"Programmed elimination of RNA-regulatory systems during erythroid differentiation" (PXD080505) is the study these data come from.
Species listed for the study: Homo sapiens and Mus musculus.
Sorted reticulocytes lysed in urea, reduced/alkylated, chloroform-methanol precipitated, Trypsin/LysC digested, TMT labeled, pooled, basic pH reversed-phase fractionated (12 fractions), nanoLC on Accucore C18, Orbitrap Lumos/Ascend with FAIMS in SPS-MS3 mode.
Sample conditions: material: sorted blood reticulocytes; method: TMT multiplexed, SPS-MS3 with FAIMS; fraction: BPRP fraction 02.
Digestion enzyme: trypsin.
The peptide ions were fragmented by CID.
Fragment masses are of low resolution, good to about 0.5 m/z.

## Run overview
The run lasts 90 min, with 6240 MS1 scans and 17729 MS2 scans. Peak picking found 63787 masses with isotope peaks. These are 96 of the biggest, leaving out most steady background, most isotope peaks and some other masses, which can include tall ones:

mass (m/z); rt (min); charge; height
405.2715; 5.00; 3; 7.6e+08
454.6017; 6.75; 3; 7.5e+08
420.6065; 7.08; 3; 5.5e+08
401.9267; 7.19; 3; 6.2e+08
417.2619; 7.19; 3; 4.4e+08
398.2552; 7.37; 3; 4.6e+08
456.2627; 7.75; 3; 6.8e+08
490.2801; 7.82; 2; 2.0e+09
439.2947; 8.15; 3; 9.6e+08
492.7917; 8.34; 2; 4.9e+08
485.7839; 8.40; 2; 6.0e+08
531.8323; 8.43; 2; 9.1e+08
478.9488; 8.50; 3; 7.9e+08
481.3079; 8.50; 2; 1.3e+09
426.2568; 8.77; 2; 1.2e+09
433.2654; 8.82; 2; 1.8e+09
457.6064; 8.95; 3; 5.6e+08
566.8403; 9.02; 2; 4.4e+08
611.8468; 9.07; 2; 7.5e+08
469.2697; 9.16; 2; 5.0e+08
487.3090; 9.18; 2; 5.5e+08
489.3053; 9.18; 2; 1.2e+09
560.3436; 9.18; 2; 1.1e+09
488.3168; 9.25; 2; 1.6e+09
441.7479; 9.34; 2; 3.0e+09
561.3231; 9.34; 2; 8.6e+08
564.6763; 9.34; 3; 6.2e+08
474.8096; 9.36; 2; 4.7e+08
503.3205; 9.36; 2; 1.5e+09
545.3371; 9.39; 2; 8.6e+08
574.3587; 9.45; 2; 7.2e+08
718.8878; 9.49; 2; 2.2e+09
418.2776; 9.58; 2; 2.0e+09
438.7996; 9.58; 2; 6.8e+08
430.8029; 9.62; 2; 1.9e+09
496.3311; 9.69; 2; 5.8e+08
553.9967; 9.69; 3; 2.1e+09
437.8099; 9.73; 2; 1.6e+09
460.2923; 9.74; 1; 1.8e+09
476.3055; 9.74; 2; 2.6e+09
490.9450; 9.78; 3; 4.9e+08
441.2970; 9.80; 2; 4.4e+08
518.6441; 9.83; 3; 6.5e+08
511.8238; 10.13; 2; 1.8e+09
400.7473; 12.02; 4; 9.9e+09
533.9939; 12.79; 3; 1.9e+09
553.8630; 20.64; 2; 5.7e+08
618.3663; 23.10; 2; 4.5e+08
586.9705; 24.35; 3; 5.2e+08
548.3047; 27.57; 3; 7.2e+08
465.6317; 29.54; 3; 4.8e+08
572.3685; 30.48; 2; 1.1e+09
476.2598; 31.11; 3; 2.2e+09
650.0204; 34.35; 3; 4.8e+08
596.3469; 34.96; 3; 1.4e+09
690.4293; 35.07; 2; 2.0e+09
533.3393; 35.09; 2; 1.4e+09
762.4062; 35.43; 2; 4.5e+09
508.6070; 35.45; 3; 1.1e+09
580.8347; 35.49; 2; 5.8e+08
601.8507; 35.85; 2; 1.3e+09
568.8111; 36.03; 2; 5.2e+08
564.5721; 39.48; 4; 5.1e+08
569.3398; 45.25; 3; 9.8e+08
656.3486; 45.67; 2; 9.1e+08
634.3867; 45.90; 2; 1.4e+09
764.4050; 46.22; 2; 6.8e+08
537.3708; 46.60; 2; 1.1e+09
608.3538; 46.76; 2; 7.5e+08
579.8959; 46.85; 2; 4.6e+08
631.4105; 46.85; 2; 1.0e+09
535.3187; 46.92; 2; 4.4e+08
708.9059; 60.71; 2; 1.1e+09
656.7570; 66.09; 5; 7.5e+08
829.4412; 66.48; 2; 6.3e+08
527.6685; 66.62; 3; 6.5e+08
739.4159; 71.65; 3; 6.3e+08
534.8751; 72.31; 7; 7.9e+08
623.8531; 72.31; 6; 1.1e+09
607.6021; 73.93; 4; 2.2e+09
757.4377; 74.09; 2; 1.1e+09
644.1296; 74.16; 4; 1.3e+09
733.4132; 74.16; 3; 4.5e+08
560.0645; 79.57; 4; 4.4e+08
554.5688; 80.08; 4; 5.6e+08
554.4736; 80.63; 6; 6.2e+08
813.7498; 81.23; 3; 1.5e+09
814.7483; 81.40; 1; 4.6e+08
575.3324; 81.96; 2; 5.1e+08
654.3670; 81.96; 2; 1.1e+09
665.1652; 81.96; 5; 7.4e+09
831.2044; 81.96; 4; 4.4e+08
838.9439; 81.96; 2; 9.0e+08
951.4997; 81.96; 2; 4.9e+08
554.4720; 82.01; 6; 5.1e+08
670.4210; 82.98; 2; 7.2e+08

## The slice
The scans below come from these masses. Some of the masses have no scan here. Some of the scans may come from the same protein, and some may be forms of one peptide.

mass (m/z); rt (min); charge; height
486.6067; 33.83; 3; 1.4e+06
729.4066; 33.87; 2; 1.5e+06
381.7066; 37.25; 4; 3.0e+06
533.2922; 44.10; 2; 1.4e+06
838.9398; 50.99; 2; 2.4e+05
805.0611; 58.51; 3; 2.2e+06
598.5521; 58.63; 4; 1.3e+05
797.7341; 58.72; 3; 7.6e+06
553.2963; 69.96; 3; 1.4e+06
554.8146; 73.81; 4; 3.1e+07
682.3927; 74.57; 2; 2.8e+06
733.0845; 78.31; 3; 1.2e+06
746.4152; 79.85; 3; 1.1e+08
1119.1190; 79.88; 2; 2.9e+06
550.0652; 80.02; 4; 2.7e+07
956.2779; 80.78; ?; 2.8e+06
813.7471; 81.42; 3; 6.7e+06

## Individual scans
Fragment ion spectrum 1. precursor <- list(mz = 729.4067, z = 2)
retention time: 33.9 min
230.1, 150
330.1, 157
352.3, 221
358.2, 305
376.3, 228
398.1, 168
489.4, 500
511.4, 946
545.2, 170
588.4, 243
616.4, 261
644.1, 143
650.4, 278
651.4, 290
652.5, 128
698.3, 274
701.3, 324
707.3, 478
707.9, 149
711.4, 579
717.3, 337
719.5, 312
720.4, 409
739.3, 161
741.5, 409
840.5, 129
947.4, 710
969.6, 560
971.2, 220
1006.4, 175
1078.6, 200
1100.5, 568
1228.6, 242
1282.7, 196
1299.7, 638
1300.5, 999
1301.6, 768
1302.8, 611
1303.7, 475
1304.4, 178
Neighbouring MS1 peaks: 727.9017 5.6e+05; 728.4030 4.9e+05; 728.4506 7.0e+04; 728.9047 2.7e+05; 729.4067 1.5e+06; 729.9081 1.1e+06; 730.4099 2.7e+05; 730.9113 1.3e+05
Best candidate: (+229.16)-QMVETELK(+229.16), carrying a sodium ion in place of a proton (+21.982 Da) at an undetermined site, probability 0.90
Protein: 14-3-3 protein epsilon (Ywhae, P62259)
Identified fragments:
358.2 → b1
376.3 → y1
489.4 → y2
588.4 → b3
719.5 → y4
720.4 → p-H2O++
739.3 → b4
840.5 → b5
969.6 → y6
1100.5 → y7

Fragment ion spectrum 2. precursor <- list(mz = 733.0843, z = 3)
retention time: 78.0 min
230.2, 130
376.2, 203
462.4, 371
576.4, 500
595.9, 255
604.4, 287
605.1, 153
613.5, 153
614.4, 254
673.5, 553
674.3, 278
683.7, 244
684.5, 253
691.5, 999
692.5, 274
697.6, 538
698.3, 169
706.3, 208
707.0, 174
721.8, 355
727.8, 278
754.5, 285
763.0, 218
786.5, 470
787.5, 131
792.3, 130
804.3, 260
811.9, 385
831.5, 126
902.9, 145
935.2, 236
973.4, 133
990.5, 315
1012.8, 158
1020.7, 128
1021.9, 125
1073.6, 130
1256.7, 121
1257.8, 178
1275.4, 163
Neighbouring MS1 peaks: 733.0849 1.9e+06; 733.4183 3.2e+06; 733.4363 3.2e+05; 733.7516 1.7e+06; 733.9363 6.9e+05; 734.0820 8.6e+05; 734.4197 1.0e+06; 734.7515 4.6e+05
Best candidate: (+229.16)-VITAFNDGLNHLD(-18.01)SLK(+229.16), probability 0.80; something else, probability 0.20
Protein: Hemoglobin subunit beta-1 (Hbb-b1, P02088) (or a close relative), if the peptide is right
Identified fragments:
376.2 → y1
462.4 → y6++
576.4 → y3
604.4 → y9++
614.4 → b4
673.5 → y4
674.3 → y4 13C
697.6 → b11-H2O++
706.3 → b11++
763.0 → b12++
786.5 → y5
787.5 → y5 13C
792.3 → y12++
811.9 → b13++
935.2 → y15++
990.5 → b7

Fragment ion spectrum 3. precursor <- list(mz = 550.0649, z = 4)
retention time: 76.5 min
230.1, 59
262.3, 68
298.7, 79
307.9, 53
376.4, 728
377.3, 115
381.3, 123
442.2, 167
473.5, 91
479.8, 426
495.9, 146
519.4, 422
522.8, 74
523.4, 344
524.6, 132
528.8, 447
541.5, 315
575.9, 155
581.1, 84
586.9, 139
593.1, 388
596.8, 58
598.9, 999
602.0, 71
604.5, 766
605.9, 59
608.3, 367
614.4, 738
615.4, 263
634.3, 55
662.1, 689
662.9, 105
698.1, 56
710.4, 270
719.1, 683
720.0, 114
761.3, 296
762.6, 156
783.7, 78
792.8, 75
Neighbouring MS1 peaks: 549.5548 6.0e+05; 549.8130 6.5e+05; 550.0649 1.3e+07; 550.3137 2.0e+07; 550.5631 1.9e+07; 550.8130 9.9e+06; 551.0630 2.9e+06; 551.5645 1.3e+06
Best candidate: (+229.16)-VITAFNDGLNHLDS(-18.01)LK(+229.16), probability 0.50; (+229.16)-VITAFNDGLNHLD(-18.01)SLK(+229.16), probability 0.40; something else, probability 0.10
The doubt is over which residue is modified.
Protein: Hemoglobin subunit beta-1 (Hbb-b1, P02088) (or a close relative)
Identified fragments (top candidate):
376.4 → y1
377.3 → y1 13C
381.3 → b5++
442.2 → b2
479.8 → y11+++
495.9 → b7++
519.4 → y7++
528.8 → y12+++
575.9 → y8++
581.1 → b9++
604.5 → y9++
614.4 → b4
615.4 → b4 13C
662.1 → y10++
719.1 → y11++
761.3 → b5

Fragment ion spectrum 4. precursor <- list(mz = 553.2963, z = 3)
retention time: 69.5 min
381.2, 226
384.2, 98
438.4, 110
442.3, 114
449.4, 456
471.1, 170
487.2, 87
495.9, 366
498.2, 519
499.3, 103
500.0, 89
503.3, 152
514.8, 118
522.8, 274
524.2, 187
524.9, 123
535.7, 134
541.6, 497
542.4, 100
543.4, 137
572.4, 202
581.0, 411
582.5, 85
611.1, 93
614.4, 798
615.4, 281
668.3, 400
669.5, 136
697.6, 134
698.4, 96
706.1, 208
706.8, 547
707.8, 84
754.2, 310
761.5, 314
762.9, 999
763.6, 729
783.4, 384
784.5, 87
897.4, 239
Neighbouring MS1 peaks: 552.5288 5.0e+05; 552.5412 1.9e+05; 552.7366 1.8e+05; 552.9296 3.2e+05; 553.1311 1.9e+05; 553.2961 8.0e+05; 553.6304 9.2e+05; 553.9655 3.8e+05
Best candidate: (+229.16)-VITAFNDGLNHLD, probability 0.99
Protein: Hemoglobin subunit beta-1 (Hbb-b1, P02088) (or a close relative)
Identified fragments:
384.2 → y3
438.4 → b6++
442.3 → b2
449.4 → y8++
495.9 → b7++
498.2 → y4
499.3 → y4 13C
522.8 → y9++
524.2 → b8++
543.4 → b3
581.0 → b9++
614.4 → b4
615.4 → b4 13C
668.3 → y6
669.5 → y6 13C
697.6 → b11-H2O++
706.8 → b11++
761.5 → b5
762.9 → b12++
783.4 → y7
784.5 → y7 13C
897.4 → y8

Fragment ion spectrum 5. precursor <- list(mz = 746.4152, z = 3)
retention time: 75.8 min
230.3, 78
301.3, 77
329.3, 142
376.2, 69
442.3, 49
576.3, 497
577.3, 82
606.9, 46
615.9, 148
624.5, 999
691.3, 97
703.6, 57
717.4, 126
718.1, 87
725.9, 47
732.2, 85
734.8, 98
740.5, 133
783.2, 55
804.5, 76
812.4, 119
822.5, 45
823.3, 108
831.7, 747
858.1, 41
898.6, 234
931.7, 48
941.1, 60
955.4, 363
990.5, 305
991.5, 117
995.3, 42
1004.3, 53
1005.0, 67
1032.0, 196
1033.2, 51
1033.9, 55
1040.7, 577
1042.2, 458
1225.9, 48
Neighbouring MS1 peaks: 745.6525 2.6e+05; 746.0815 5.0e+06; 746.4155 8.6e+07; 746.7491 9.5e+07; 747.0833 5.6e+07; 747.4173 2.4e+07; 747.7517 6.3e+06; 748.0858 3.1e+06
Best candidate: (+229.16)-VITAFNDGLNHLDSLK(+229.16) with a sodium ion in place of a proton (+21.982 Da); the site is not settled, probability 0.90
Protein: Hemoglobin subunit beta-1 (Hbb-b1, P02088) (or a close relative)
Identified fragments:
301.3 → a1
329.3 → b1
376.2 → y1
442.3 → b2
576.3 → y3
577.3 → y3 13C
691.3 → y4
717.4 → b11++
740.5 → p-H2O+++
804.5 → y5
812.4 → y12++
822.5 → b13-H2O++
831.7 → b13++
898.6 → y14++
931.7 → b15++
955.4 → y15++
1225.9 → y9

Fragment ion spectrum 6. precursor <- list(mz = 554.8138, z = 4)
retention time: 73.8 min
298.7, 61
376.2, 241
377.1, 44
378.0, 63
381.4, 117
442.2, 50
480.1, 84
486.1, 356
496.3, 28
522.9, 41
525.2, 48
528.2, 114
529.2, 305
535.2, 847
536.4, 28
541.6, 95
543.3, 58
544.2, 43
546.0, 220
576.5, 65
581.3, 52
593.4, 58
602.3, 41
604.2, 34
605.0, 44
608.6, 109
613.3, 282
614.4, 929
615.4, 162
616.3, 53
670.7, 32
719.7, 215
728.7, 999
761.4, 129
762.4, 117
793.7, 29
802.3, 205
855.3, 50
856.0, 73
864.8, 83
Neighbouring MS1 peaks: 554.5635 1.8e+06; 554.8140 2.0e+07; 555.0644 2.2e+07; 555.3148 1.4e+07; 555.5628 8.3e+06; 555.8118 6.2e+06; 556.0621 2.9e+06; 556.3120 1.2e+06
Relative to scan 4, the neutral mass is about 558.36 Da heavier. Shared peaks include that scan's b3, b4, b5 and b9++. Shifted by that mass, divided by the ion's charge: that scan's y8++ to 728.7 (y11++ here), y9++ to 802.3 (y12++ here).
Best candidate: (+229.16)-VITAFN(+0.98)DGLNHLDSLK(+229.16), probability 0.95
Protein: Hemoglobin subunit beta-1 (Hbb-b1, P02088) (or a close relative)
Identified fragments:
376.2 → y1
377.1 → y1 13C
381.4 → b5++
486.1 → y11+++
528.2 → y7++
535.2 → y12+++
543.3 → b3
581.3 → b9++
613.3 → y9++
614.4 → b4
615.4 → b4 13C
728.7 → y11++
761.4 → b5
802.3 → y12++
864.8 → b14++

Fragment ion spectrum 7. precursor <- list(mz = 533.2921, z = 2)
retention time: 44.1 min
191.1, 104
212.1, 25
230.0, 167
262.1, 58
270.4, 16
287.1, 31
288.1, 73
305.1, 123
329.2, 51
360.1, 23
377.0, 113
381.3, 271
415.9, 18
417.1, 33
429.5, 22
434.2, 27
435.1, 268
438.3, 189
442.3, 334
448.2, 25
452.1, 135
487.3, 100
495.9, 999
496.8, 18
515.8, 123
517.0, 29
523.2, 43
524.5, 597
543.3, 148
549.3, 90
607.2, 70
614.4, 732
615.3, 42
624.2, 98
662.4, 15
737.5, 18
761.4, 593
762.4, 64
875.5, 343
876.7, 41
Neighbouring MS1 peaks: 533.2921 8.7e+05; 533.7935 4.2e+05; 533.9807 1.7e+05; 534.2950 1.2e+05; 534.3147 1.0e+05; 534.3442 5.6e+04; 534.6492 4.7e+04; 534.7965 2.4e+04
Against scan 4, the neutral mass is about 592.30 Da lighter. The peaks in common include scan 4's b2, b3, b4 and b5. Shifted by that mass: scan 4's y7 to 191.1 (y2 here), y8 to 305.1 (y3 here).
Best candidate: (+229.16)-VITAFNDG, probability 0.99
Protein: Hemoglobin subunit beta-1 (Hbb-b1, P02088) (or a close relative)
Identified fragments:
191.1 → y2
287.1 → y3-H2O
288.1 → y3-NH3
305.1 → y3
329.2 → b1
434.2 → y4-H2O
435.1 → y4-NH3
442.3 → b2
452.1 → y4
523.2 → y5
524.5 → p-H2O++
543.3 → b3
607.2 → y6-NH3
614.4 → b4
615.3 → b4 13C
624.2 → y6
761.4 → b5
762.4 → b5 13C
875.5 → b6

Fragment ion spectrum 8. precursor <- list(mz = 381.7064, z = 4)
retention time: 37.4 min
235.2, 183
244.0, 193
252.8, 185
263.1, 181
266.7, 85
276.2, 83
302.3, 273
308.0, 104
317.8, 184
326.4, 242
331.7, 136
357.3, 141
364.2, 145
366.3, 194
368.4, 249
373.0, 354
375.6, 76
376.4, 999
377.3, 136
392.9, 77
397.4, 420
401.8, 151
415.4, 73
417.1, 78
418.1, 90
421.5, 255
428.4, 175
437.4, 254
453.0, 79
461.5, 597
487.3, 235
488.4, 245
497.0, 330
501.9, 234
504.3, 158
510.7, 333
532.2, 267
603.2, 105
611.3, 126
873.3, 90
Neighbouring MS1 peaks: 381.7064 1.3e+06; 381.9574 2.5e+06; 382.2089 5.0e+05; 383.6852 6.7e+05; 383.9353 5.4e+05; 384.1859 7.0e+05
Best candidate: DFTPAAQAAFQK(+229.16), probability 0.99
Protein: Hemoglobin subunit beta-1 (Hbb-b1, P02088) (or a close relative)
Identified fragments:
235.2 → a2
252.8 → y2++
263.1 → b2
302.3 → b6++
326.4 → y3++
357.3 → b7-H2O++
364.2 → b3
366.3 → b7++
376.4 → y1
377.3 → y1 13C
392.9 → b8-H2O++
397.4 → y5++
401.8 → b8++
428.4 → b9-H2O++
437.4 → b9++
461.5 → y6++
487.3 → y2-NH3
497.0 → y7++
501.9 → b10-H2O++
504.3 → y2
510.7 → b10++
532.2 → b5
603.2 → b6
873.3 → b9

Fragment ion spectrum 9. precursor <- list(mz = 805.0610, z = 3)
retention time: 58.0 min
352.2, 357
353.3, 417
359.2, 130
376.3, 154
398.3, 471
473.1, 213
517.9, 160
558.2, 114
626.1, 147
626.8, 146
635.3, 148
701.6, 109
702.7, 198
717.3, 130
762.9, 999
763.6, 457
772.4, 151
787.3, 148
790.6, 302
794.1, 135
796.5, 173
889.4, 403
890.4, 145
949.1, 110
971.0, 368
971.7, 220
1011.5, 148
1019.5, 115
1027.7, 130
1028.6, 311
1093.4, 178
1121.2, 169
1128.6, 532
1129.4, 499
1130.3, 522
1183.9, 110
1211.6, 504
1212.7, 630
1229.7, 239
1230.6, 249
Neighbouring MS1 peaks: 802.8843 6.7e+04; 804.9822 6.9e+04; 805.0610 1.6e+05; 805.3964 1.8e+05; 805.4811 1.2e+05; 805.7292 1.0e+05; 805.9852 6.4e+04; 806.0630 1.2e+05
Best candidate: not identified

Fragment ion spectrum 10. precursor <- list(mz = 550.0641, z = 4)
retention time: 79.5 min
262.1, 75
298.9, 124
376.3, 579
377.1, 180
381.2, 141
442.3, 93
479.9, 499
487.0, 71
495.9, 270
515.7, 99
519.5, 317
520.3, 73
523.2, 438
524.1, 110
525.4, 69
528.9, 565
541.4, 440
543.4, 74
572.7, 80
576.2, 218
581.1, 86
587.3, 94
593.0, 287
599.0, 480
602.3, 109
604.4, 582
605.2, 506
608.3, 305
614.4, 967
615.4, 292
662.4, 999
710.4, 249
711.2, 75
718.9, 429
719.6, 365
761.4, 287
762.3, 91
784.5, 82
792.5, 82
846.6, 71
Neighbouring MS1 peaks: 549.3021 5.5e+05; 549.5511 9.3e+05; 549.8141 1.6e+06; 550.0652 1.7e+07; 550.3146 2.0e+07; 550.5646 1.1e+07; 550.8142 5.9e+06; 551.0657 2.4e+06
Relative to scan 6, this peptide measures about 19.00 Da lighter. Shared peaks include scan 6's b3, b4, b5, b9++ and y1. Moved by the same mass, divided by the ion's charge: scan 6's y11++ to 718.9, y11+++ to 479.9, y12++ to 792.5, y12+++ to 528.9.
Best candidate: (+229.16)-VITAFNDGLNHLD(-18.01)SLK(+229.16), probability 0.70; (+229.16)-VITAFNDGLNHLDS(-18.01)LK(+229.16), probability 0.15; something else, probability 0.15
The doubt is over which residue is modified.
Protein: Hemoglobin subunit beta-1 (Hbb-b1, P02088) (or a close relative)
Identified fragments (top candidate):
376.3 → y1
377.1 → y1 13C
442.3 → b2
479.9 → y11+++
495.9 → b7++
519.5 → y7++
525.4 → b3-H2O
528.9 → y12+++
543.4 → b3
576.2 → y3
581.1 → b9++
604.4 → y9++
614.4 → b4
615.4 → b4 13C
718.9 → y11++
761.4 → b5
762.3 → b5 13C
792.5 → y12++

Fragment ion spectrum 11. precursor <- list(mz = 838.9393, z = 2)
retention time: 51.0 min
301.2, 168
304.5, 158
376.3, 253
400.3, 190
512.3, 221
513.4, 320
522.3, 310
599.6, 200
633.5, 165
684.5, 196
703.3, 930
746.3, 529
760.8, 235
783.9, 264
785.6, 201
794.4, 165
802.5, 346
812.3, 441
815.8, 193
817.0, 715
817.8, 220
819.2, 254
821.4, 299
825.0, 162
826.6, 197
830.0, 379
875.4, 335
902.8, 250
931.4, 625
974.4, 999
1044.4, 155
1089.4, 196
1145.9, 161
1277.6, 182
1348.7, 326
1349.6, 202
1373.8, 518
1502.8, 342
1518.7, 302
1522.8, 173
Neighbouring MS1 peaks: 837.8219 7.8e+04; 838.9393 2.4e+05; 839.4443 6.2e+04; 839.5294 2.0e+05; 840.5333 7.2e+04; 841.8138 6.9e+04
Best candidate: (+229.16)-VAGMDVELTVEER, probability 0.99
Protein: 14-3-3 protein epsilon (Ywhae, P62259)
Identified fragments:
301.2 → a1
400.3 → b2
633.5 → y5
703.3 → b5
746.3 → y6
802.5 → b6
830.0 → p-H2O++
875.4 → y7
931.4 → b7
974.4 → y8
1044.4 → b8
1089.4 → y9
1277.6 → y11
1348.7 → y12
1349.6 → y12 13C
1373.8 → b11
1502.8 → b12

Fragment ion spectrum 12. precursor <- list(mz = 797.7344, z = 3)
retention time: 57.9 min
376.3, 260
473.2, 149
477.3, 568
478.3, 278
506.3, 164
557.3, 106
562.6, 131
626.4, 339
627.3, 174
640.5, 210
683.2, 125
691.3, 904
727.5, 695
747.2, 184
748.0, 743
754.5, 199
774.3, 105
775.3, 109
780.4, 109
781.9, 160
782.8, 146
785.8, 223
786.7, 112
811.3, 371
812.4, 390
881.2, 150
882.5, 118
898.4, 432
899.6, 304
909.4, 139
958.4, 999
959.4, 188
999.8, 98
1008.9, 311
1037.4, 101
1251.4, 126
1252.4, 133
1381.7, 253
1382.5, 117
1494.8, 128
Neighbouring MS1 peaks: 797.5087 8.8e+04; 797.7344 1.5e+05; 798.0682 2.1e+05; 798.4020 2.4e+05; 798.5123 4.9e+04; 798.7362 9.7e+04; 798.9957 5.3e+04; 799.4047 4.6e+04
Best candidate: (+229.16)-ENPGFDFSGAEISGNYTK(+229.16), probability 0.99
Protein: NudC domain-containing protein 2 (Nudcd2, Q9CQ48)
Identified fragments:
376.3 → y1
473.2 → b2
477.3 → y2
506.3 → y7++
626.4 → b10++
640.5 → y3
691.3 → b11++
747.2 → b12++
754.5 → y4
774.3 → b5
781.9 → b13-H2O++
811.3 → y5
898.4 → y6
1008.9 → b17++
1251.4 → b10

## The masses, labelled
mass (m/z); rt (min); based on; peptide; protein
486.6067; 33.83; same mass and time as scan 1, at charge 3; (+229.16)-QMVETELK(+229.16) + a sodium ion in place of a proton (+21.982 Da) (site open); Ywhae
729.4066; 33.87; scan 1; (+229.16)-QMVETELK(+229.16) and a sodium ion in place of a proton (+21.982 Da), position not fixed by the fragments; Ywhae
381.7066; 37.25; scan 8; DFTPAAQAAFQK(+229.16); Hbb-b1 (or a close relative)
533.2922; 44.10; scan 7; (+229.16)-VITAFNDG; Hbb-b1 (or a close relative)
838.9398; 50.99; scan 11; (+229.16)-VAGMDVELTVEER; Ywhae
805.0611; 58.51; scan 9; not assigned; -
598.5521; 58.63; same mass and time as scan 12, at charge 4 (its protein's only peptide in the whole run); (+229.16)-ENPGFDFSGAEISGNYTK(+229.16); Nudcd2 (rests on one peptide)
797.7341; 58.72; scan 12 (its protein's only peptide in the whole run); (+229.16)-ENPGFDFSGAEISGNYTK(+229.16); Nudcd2 (rests on one peptide)
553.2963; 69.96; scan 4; (+229.16)-VITAFNDGLNHLD; Hbb-b1 (or a close relative)
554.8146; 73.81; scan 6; (+229.16)-VITAFN(+0.98)DGLNHLDSLK(+229.16); Hbb-b1 (or a close relative)
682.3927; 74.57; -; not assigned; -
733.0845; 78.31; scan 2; (+229.16)-VITAFNDGLNHLD(-18.01)SLK(+229.16) (uncertain); Hbb-b1 (or a close relative), if the peptide is right
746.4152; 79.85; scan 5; (+229.16)-VITAFNDGLNHLDSLK(+229.16) with a sodium ion in place of a proton (+21.982 Da); the site is not settled; Hbb-b1 (or a close relative)
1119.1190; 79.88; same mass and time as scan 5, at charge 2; (+229.16)-VITAFNDGLNHLDSLK(+229.16), carrying a sodium ion in place of a proton (+21.982 Da) at an undetermined site; Hbb-b1 (or a close relative)
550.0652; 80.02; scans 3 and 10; (+229.16)-VITAFNDGLNHLD(-18.01)SLK(+229.16) (site uncertain); Hbb-b1 (or a close relative)
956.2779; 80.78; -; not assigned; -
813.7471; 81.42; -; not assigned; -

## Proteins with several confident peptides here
- Scans 1 and 11: 2 peptides of 14-3-3 protein epsilon (Ywhae, P62259). These scans cover residues 30-42 and 87-94 of its 255 residues.
- Scans 3, 4, 5, 6, 7, 8 and 10: 4 peptides of Hemoglobin subunit beta-1 (Hbb-b1, P02088). These scans cover residues 68-83 and 122-133 of its 147 residues. 1 of the peptides could also come from a close relative. Scan 2 may belong here too.